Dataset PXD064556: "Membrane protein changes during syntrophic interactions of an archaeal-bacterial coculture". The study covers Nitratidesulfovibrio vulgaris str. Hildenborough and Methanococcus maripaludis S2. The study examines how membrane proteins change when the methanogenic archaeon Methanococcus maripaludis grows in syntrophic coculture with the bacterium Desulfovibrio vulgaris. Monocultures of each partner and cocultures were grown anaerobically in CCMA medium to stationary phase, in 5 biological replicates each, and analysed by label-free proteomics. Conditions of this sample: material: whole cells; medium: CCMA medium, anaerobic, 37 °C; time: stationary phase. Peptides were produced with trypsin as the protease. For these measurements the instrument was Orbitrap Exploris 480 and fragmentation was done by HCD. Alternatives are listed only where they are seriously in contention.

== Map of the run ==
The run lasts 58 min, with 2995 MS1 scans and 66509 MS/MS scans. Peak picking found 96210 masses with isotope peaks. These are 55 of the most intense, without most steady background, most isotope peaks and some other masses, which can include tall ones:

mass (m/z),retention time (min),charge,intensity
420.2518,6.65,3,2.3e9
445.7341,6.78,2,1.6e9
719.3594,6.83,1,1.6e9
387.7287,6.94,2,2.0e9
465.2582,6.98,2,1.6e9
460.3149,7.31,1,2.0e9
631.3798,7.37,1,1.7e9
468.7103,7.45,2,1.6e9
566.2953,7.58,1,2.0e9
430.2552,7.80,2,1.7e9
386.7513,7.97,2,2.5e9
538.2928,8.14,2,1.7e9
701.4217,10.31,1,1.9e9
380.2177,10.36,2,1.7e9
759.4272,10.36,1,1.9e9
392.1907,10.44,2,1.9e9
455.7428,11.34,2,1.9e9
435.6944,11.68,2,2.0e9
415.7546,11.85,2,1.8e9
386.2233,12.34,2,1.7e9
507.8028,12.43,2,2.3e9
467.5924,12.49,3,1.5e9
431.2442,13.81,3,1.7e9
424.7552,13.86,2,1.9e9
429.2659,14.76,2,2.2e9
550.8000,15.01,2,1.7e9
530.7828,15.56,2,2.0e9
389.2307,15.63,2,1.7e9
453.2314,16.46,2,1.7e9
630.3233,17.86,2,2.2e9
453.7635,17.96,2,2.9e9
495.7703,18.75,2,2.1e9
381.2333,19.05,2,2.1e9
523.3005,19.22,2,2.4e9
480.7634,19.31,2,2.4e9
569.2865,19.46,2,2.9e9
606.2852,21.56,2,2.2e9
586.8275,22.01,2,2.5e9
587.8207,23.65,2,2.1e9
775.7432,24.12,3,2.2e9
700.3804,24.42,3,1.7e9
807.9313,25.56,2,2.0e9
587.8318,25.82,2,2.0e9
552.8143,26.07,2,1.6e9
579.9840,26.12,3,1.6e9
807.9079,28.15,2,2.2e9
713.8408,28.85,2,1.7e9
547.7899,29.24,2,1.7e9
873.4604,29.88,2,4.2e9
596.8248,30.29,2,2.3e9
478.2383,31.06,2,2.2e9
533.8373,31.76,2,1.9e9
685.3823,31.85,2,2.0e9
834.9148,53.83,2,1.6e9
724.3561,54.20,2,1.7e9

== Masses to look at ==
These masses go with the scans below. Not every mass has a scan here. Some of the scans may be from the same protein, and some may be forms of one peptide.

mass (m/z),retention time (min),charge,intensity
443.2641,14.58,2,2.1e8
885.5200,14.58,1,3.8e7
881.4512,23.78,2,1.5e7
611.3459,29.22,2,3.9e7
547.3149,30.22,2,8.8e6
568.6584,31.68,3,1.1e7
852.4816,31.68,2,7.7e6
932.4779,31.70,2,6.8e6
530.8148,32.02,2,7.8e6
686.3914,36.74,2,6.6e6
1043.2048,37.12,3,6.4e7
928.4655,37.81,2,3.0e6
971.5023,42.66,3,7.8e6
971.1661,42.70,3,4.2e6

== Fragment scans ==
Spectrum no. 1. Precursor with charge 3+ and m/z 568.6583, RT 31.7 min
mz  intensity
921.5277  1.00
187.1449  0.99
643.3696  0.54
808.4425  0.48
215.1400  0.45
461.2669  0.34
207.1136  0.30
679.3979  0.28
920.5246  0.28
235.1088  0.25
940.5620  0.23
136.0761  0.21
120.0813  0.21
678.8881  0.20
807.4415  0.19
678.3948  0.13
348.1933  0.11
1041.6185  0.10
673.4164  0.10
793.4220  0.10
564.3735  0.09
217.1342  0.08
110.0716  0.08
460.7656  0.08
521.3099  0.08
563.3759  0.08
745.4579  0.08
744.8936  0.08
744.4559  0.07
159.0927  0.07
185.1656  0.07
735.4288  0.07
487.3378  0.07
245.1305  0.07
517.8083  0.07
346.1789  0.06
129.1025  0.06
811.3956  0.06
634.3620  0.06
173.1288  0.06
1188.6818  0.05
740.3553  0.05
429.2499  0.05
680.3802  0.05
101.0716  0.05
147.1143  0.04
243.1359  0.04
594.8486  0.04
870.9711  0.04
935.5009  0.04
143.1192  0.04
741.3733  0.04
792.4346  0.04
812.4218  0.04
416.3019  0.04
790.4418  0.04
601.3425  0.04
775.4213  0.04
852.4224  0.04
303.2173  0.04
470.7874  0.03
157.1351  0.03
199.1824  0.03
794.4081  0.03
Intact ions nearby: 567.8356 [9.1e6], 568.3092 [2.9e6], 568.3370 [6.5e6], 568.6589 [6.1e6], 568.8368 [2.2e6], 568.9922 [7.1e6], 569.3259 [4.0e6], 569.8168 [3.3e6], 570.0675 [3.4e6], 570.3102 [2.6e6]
Fragment matches: 147.1143: y1 | 940.5620: y8 | 470.7874: y8²⁺ | 1041.6185: y9 | 521.3099: y9²⁺ | 1188.6818: y10 | 594.8486: y10²⁺ | 643.3696: y11²⁺ | 678.8881: y12²⁺ | 735.4288: y13²⁺ | 235.1088: b2 | 348.1933: b3 | 129.1025: y1-H2O | 634.3620: y11-H2O²⁺ | 808.4425: y14-NH3²⁺ | 207.1136: a2 | 346.1789: internal PFT | 429.2499: internal LAPF | 101.0716: Q immonium | 120.0813: F immonium | 136.0761: Y immonium
Peptide matches: {"AYLAPFTPLRLEQGK": 0.99}
Source protein: DUF748 domain-containing protein (DVU_0961, Q72DG8, Nitratidesulfovibrio vulgaris)
Probably mixed in: TIIEDFLRK, 2+, precursor 567.84. Ions: 215.1400: b2 | 303.2173: y2 | 416.3019: y3 | 678.3948: y5 | 807.4415: y6 | 920.5246: y7

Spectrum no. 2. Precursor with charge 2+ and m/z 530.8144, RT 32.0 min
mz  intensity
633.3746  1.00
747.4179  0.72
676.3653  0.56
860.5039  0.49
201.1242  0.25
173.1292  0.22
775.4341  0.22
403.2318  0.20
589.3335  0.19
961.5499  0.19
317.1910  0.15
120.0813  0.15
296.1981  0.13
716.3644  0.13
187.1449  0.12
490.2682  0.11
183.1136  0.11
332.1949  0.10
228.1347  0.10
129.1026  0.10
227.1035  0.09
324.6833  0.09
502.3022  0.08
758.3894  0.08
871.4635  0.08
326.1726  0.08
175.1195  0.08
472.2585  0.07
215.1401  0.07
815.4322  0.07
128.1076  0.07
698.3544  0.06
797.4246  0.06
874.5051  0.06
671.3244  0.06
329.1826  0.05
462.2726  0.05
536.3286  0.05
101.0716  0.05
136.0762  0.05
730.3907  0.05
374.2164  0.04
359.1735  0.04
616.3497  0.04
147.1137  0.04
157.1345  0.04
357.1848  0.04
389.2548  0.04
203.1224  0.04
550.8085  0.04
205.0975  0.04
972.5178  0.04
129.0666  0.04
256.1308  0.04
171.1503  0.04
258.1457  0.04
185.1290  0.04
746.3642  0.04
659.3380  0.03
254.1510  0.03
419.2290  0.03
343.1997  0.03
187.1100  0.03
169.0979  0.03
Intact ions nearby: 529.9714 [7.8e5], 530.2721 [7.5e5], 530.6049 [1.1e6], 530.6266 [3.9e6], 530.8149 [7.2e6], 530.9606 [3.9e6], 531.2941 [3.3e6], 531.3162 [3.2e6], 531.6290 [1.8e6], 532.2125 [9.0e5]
Fragment matches: 175.1195: y1 | 389.2548: y3 | 633.3746: y5 | 317.1910: y5²⁺ | 747.4179: y6 | 374.2164: y6²⁺ | 860.5039: y7 | 961.5499: y8 | 201.1242: b2 | 616.3497: y5-NH3 | 730.3907: y6-NH3 | 183.1136: b2-H2O | 296.1981: b3-H2O | 173.1292: a2 | 187.1449: internal TI-CO | 215.1401: internal TI | 228.1347: internal IN | 329.1826: internal TIN | 359.1735: internal NPF | 472.2585: internal INPF | 120.0813: F immonium
Peptide matches: {"VTINPFTLR": 0.99}
Source protein: DUF748 domain-containing protein (DVU_0961, Q72DG8, Nitratidesulfovibrio vulgaris)
Probably mixed in: FGLTAPEVVSSVAGQK, 3+, precursor 530.63. Ions: 147.1137: y1 | 205.0975: b2 | 332.1949: y3 | 403.2318: y4 | 419.2290: b4 | 490.2682: b5 | 502.3022: y5 | 589.3335: y6 | 676.3653: y7 | 716.3644: b7 | 775.4341: y8 | 815.4322: b8 | 874.5051: y9

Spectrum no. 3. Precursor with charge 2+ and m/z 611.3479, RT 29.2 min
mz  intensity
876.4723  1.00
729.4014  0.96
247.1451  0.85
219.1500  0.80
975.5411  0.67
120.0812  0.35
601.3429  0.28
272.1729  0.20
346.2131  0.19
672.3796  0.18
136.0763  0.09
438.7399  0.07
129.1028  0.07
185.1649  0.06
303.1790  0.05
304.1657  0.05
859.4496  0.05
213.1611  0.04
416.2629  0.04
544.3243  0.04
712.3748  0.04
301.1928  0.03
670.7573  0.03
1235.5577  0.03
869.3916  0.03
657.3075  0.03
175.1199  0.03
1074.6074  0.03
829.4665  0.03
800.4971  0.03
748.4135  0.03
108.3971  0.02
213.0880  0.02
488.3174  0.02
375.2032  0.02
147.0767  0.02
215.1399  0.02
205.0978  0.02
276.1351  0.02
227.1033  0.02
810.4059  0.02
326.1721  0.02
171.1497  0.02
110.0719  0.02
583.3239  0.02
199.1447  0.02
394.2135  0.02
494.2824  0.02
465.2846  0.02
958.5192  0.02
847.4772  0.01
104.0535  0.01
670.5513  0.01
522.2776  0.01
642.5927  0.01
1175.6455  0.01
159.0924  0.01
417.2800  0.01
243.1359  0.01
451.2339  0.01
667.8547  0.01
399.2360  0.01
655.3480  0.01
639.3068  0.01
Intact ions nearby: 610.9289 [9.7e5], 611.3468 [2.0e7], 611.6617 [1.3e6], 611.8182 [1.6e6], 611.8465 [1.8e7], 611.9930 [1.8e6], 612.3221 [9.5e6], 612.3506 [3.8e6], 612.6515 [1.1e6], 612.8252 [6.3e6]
Fragment matches: 147.0767: y1 | 303.1790: y2 | 416.2629: y3 | 544.3243: y4 | 601.3429: y5 | 672.3796: y6 | 729.4014: y7 | 876.4723: y8 | 438.7399: y8²⁺ | 975.5411: y9 | 1074.6074: y10 | 247.1451: b2 | 346.2131: b3 | 399.2360: y3-NH3 | 655.3480: y6-NH3 | 712.3748: y7-NH3 | 859.4496: y8-NH3 | 958.5192: y9-NH3 | 219.1500: a2 | 171.1497: internal VV-CO | 199.1447: internal VV | 205.0978: internal FG | 276.1351: internal FGA | 304.1657: internal VFG | 375.2032: internal VFGA | 120.0812: F immonium
Peptide matches: {"FVVFGAGQIRQ": 0.99}
Source protein: Gamma-glutamyl phosphate reductase (proA, Q72AN9, Nitratidesulfovibrio vulgaris)

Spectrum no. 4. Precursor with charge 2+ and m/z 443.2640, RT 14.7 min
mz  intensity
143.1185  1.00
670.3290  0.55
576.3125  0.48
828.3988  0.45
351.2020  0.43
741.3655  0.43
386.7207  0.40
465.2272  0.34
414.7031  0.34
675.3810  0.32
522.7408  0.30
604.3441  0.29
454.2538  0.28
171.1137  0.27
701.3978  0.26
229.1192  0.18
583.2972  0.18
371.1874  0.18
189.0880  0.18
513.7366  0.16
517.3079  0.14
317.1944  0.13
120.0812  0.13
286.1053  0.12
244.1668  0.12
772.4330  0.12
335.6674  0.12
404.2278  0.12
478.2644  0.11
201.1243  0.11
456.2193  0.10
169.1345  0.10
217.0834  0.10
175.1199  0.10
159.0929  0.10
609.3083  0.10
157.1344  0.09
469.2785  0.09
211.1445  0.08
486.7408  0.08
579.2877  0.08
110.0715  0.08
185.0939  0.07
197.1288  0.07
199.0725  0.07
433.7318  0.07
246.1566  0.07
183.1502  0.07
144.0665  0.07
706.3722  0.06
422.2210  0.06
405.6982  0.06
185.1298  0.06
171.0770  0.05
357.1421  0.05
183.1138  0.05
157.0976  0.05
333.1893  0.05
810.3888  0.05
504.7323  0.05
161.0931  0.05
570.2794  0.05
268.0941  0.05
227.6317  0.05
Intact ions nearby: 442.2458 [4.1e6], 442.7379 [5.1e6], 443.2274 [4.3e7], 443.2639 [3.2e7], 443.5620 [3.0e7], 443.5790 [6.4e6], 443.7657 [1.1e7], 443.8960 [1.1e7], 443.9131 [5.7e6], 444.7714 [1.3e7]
Fragment matches: 175.1199: y1 | 246.1566: y2 | 333.1893: y3 | 404.2278: y4 | 517.3079: y5 | 604.3441: y6 | 701.3978: y7 | 351.2020: y7²⁺ | 772.4330: y8 | 386.7207: y8²⁺ | 185.1298: b2 | 157.1344: a2
Peptide matches: {"LAPSLASAR": 0.99}
Source protein: DUF748 domain-containing protein (DVU_0961, Q72DG8, Nitratidesulfovibrio vulgaris)
Probably mixed in: GLLDTSASEHAAR, 3+, precursor 443.23. Ions: 171.1137: b2 | 317.1944: y3 | 454.2538: y4 | 583.2972: y5 | 670.3290: y6 | 741.3655: y7 | 828.3988: y8

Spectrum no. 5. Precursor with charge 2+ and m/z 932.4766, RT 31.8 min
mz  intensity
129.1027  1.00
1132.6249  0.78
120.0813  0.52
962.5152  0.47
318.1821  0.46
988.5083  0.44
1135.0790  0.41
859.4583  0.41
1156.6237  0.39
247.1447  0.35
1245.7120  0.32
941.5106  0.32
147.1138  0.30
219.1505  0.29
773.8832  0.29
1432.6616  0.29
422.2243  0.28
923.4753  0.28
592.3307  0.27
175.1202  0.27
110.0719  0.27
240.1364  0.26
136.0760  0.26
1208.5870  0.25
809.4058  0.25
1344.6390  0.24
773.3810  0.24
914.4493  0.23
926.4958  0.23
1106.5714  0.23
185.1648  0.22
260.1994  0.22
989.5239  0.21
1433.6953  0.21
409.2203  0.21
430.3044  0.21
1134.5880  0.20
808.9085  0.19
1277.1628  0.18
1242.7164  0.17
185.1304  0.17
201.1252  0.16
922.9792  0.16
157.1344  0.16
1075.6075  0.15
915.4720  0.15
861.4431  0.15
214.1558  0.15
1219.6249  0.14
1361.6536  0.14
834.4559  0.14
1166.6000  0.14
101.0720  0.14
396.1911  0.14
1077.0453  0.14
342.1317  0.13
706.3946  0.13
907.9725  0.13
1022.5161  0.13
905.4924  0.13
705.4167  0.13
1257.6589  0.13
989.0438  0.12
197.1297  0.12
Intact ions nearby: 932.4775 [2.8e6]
Fragment matches: 147.1138: y1 | 422.2243: y4 | 592.3307: y6 | 705.4167: y7 | 834.4559: y8 | 905.4924: y9 | 962.5152: y10 | 1075.6075: y11 | 1132.6249: y12 | 1245.7120: y13 | 129.1027: y1-H2O | 923.4753: parent-H2O²⁺ | 101.0720: Q immonium | 120.0813: F immonium
Peptide matches: {"FNDGGQLGLGAEIGISTSK": 0.99}
Source protein: Gamma-glutamyl phosphate reductase (proA, Q72AN9, Nitratidesulfovibrio vulgaris)

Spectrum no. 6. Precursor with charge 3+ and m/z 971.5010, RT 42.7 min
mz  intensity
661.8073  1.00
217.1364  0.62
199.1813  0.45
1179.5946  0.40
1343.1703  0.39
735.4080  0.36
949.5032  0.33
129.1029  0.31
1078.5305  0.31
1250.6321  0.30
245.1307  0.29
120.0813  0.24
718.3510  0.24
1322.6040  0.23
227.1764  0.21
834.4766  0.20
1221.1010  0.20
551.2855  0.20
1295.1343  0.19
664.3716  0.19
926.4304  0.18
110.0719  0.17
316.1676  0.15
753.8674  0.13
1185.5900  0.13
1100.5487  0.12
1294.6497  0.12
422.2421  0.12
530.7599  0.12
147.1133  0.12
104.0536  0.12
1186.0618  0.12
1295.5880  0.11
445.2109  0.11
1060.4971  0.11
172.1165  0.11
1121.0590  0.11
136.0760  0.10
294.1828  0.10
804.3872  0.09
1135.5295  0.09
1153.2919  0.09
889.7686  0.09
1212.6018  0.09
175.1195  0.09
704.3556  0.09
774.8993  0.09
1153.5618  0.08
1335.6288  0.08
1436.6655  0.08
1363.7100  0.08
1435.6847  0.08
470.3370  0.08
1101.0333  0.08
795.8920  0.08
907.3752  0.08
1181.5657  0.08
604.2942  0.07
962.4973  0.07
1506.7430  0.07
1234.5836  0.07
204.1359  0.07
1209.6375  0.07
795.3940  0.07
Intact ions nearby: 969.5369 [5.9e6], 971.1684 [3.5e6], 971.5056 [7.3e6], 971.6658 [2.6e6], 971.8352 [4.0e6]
Fragment matches: 147.1133: y1 | 294.1828: y2 | 422.2421: y3 | 551.2855: y4 | 664.3716: y5 | 735.4080: y6 | 834.4766: y7 | 949.5032: y8 | 1179.5946: y10 | 1250.6321: y11 | 1363.7100: y12 | 1121.0590: y19²⁺ | 1185.5900: y20²⁺ | 1221.1010: y21²⁺ | 1343.1703: y23²⁺ | 227.1764: b2 | 774.8993: b13²⁺ | 129.1029: y1-H2O | 199.1813: a2 | 217.1364: internal PF-CO | 245.1307: internal PF | 316.1676: internal PFA | 445.2109: internal PFAE | 120.0813: F immonium
Peptide matches: {"LLPFAETQRTEFDIATEDVALEQFK as its M+1 isotope": 0.99}
Source protein: DUF748 domain-containing protein (DVU_0961, Q72DG8, Nitratidesulfovibrio vulgaris)

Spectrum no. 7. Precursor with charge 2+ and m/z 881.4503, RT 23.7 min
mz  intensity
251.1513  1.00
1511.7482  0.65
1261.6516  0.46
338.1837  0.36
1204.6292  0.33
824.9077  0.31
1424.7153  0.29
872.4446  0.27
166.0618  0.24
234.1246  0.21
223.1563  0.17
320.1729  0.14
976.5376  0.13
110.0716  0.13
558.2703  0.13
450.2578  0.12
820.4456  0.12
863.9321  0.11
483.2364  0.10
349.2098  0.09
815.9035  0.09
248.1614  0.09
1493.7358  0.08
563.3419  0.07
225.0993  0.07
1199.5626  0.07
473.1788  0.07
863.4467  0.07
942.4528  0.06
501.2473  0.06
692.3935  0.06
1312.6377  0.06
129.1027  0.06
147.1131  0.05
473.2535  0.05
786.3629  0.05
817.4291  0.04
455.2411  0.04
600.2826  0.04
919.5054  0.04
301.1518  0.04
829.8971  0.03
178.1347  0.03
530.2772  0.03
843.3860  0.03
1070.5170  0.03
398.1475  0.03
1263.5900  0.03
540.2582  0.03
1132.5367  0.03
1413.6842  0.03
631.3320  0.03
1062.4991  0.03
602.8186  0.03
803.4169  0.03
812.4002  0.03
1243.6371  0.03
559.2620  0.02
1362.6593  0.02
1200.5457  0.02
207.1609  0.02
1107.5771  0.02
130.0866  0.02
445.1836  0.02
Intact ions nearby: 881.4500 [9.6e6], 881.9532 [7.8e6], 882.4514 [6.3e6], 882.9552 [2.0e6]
Fragment matches: 147.1131: y1 | 248.1614: y2 | 349.2098: y3 | 450.2578: y4 | 563.3419: y5 | 820.4456: y7 | 919.5054: y8 | 976.5376: y9 | 1107.5771: y10 | 1204.6292: y11 | 602.8186: y11²⁺ | 1261.6516: y12 | 631.3320: y12²⁺ | 1424.7153: y13 | 1511.7482: y14 | 824.9077: y15²⁺ | 251.1513: b2 | 338.1837: b3 | 501.2473: b4 | 558.2703: b5 | 786.3629: b7 | 843.3860: b8 | 942.4528: b9 | 1070.5170: b10 | 1199.5626: b11 | 600.2826: b11²⁺ | 1312.6377: b12 | 1413.6842: b13 | 129.1027: y1-H2O | 130.0866: y1-NH3 | 803.4169: y7-NH3 | 1243.6371: y12-H2O | 1493.7358: y14-H2O | 815.9035: y15-H2O²⁺ | 320.1729: b3-H2O | 483.2364: b4-H2O | 540.2582: b5-H2O | 223.1563: a2 | 473.2535: a4 | 530.2772: a5 | 872.4446: parent-H2O²⁺ | 225.0993: internal HS | 445.1836: internal HSYG | 110.0716: H immonium
Peptide matches: {"LHSYGPMGVQELTTTK": 0.99}
Source protein: Gamma-glutamyl phosphate reductase (proA, Q72AN9, Nitratidesulfovibrio vulgaris)
Probably mixed in: SNVVVMGAQWGDEGKGK, 2+, precursor 881.44. Ions: 301.1518: b3 | 1132.5367: y11 | 1263.5900: y12 | 1362.6593: y13

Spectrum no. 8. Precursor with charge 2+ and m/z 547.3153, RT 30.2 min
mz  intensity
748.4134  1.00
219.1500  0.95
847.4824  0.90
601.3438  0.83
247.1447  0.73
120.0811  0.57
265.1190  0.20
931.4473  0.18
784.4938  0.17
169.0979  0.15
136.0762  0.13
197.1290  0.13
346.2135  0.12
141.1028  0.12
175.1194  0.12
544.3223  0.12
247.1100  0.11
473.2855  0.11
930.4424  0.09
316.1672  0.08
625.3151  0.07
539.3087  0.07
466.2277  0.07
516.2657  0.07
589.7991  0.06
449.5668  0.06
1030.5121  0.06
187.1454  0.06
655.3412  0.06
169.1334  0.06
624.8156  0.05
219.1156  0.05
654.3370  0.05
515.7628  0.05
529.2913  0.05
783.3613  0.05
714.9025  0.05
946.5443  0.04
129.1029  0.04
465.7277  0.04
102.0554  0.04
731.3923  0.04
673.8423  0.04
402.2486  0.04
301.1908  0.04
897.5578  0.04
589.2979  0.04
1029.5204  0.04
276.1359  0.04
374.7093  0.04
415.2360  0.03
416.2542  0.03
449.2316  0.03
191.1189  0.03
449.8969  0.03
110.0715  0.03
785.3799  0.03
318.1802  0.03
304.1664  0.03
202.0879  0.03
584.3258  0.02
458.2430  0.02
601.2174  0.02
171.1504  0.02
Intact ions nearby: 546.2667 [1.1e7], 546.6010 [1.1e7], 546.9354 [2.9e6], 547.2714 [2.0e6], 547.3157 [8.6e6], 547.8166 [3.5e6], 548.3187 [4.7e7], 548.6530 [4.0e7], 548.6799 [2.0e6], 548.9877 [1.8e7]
Against scan 3, the neutral mass is about 128.07 Da lighter. The peaks in common include scan 3's b2 and b3. Shifted by that mass: that scan's y2 to 175.1194 (y1 here), y5 to 473.2855 (y4 here), y6 to 544.3223 (y5 here), y7 to 601.3438 (y6 here), y8 to 748.4134 (y7 here).
Fragment matches: 175.1194: y1 | 473.2855: y4 | 544.3223: y5 | 601.3438: y6 | 748.4134: y7 | 374.7093: y7²⁺ | 847.4824: y8 | 946.5443: y9 | 247.1447: b2 | 346.2135: b3 | 731.3923: y7-NH3 | 219.1500: a2 | 276.1359: internal FGA | 304.1664: internal VFG | 120.0811: F immonium
Peptide matches: {"FVVFGAGQIR": 0.99}
Source protein: Gamma-glutamyl phosphate reductase (proA, Q72AN9, Nitratidesulfovibrio vulgaris)
Probably mixed in: EYPAFVFEDHNIR, 3+, precursor 546.27. Ions: 402.2486: y3 | 539.3087: y4 | 654.3370: y5 | 930.4424: y7 | 1029.5204: y8

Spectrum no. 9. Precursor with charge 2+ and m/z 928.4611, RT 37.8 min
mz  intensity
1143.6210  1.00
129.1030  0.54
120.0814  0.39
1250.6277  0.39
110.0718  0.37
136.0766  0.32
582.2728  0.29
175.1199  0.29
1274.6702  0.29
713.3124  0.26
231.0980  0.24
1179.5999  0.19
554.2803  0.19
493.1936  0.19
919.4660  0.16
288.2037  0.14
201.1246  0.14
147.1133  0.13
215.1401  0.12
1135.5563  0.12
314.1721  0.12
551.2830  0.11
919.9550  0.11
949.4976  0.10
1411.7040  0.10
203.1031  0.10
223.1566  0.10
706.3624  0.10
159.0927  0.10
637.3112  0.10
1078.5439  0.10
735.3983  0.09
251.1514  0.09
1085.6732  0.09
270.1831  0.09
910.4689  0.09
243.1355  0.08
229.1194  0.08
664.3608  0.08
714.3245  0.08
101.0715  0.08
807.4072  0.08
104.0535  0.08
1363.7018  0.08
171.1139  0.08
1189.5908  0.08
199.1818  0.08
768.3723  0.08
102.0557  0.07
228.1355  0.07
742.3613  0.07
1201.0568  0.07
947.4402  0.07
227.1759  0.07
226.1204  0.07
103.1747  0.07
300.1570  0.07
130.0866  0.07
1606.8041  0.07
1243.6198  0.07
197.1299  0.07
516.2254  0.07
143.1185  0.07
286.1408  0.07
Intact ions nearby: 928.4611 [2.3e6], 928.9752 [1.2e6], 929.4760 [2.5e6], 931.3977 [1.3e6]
Fragment matches: 147.1133: y1 | 551.2830: y4 | 664.3608: y5 | 735.3983: y6 | 949.4976: y8 | 1078.5439: y9 | 1179.5999: y10 | 1250.6277: y11 | 1363.7018: y12 | 231.0980: b2 | 493.1936: b4 | 129.1030: y1-H2O | 130.0866: y1-NH3 | 203.1031: a2 | 286.1408: internal DVA | 300.1570: internal DIA | 314.1721: internal ALE | 101.0715: Q immonium | 102.0557: E immonium | 120.0814: F immonium
Peptide matches: {"TEFDIATEDVALEQFK": 0.99}
Source protein: DUF748 domain-containing protein (DVU_0961, Q72DG8, Nitratidesulfovibrio vulgaris)

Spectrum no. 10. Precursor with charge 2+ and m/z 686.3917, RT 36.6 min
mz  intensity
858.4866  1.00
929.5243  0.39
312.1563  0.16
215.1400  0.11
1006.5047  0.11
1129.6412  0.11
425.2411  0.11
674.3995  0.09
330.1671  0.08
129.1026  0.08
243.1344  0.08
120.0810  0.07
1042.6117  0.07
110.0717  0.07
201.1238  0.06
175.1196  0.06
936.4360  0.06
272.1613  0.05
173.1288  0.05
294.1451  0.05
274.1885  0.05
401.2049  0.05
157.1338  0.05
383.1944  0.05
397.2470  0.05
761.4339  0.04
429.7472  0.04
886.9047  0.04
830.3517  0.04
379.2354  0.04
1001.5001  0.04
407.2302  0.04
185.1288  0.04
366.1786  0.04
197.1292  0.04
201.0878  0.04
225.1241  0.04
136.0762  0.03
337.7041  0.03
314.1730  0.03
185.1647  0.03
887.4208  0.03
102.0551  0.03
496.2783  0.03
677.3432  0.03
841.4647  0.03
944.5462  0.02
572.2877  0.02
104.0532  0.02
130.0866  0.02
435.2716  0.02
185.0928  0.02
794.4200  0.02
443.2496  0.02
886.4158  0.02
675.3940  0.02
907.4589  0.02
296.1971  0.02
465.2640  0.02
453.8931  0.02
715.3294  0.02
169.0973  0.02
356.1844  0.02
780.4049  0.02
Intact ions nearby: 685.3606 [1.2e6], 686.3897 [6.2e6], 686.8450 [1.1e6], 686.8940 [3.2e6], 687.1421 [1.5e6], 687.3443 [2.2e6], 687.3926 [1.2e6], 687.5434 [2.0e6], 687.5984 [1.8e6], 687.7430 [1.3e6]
Fragment matches: 175.1196: y1 | 435.2716: y3 | 674.3995: y6 | 337.7041: y6²⁺ | 761.4339: y7 | 858.4866: y8 | 429.7472: y8²⁺ | 929.5243: y9 | 465.2640: y9²⁺ | 1042.6117: y10 | 1129.6412: y11 | 243.1344: b2 | 330.1671: b3 | 443.2496: b4 | 841.4647: y8-NH3 | 225.1241: b2-H2O | 312.1563: b3-H2O | 425.2411: b4-H2O | 496.2783: b5-H2O | 102.0551: a1 | 215.1400: a2 | 157.1338: internal IA-CO | 169.0973: internal AP | 173.1288: internal LS-CO | 185.0928: internal PS | 185.1288: internal IA | 201.1238: internal LS | 272.1613: internal SIA | 120.0810: F immonium
Peptide matches: {"ELSIAPSPAALFR": 0.99}
Source protein: DUF748 domain-containing protein (DVU_0961, Q72DG8, Nitratidesulfovibrio vulgaris)

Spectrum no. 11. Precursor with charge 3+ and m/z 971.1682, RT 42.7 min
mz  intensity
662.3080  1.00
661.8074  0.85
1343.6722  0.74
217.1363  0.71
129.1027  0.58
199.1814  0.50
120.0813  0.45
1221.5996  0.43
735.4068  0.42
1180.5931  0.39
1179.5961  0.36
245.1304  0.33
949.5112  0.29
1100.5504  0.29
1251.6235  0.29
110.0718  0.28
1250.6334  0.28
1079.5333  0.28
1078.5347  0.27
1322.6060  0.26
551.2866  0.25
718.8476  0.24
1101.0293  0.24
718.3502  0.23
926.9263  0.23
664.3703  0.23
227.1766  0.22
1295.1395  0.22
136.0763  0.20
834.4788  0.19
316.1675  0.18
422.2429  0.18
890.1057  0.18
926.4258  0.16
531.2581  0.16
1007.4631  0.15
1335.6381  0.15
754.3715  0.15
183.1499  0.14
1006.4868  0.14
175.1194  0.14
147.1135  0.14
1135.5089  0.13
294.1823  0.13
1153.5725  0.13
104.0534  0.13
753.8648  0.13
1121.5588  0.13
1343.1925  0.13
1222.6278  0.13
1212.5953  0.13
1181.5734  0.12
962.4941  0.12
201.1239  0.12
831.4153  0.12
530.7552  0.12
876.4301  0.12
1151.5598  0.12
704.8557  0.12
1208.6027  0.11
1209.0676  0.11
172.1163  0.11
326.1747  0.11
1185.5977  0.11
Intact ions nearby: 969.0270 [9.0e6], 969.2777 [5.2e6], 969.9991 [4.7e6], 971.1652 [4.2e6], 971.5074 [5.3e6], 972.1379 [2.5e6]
Against scan 9, the neutral mass is about 1055.58 Da heavier. The peaks in common include scan 9's y1, y4, y5, y6, y8, y9, y10 and y11.
Fragment matches: 147.1135: y1 | 294.1823: y2 | 422.2429: y3 | 551.2866: y4 | 664.3703: y5 | 735.4068: y6 | 834.4788: y7 | 949.5112: y8 | 1078.5347: y9 | 1179.5961: y10 | 1250.6334: y11 | 1185.5977: y20²⁺ | 227.1766: b2 | 129.1027: y1-H2O | 531.2581: y9-NH3²⁺ | 1212.5953: y21-NH3²⁺ | 199.1814: a2 | 316.1675: internal PFA | 120.0813: F immonium | 1079.5333: y9 M+1 | 1180.5931: y10 M+1
Peptide matches: {"LLPFAETQRTEFDIATEDVALEQFK": 0.99}
Source protein: DUF748 domain-containing protein (DVU_0961, Q72DG8, Nitratidesulfovibrio vulgaris)

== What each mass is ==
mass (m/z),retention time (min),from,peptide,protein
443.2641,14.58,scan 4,LAPSLASAR,DUF748 domain-containing protein (Q72DG8)
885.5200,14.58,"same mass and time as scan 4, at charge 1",LAPSLASAR,DUF748 domain-containing protein (Q72DG8)
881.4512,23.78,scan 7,LHSYGPMGVQELTTTK,proA
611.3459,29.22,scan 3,FVVFGAGQIRQ,proA
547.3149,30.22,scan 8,FVVFGAGQIR,proA
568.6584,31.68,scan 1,AYLAPFTPLRLEQGK,DUF748 domain-containing protein (Q72DG8)
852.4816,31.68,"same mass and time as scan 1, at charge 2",AYLAPFTPLRLEQGK,DUF748 domain-containing protein (Q72DG8)
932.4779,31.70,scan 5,FNDGGQLGLGAEIGISTSK,proA
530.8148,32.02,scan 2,VTINPFTLR,DUF748 domain-containing protein (Q72DG8)
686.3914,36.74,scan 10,ELSIAPSPAALFR,DUF748 domain-containing protein (Q72DG8)
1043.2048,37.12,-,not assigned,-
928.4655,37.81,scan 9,TEFDIATEDVALEQFK,DUF748 domain-containing protein (Q72DG8)
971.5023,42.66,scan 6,LLPFAETQRTEFDIATEDVALEQFK as its M+1 isotope,DUF748 domain-containing protein (Q72DG8)
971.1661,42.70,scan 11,LLPFAETQRTEFDIATEDVALEQFK,DUF748 domain-containing protein (Q72DG8)

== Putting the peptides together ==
- Scans 1, 2, 4, 6, 9, 10 and 11: 6 peptides of DUF748 domain-containing protein (DVU_0961, Q72DG8, Nitratidesulfovibrio vulgaris). These scans cover residues 75-83, 105-126 and 230-269 of its 1354 residues.
- Scans 3, 5, 7 and 8: 4 peptides of Gamma-glutamyl phosphate reductase (proA, Q72AN9, Nitratidesulfovibrio vulgaris). These scans cover residues 374-419 of its 419 residues.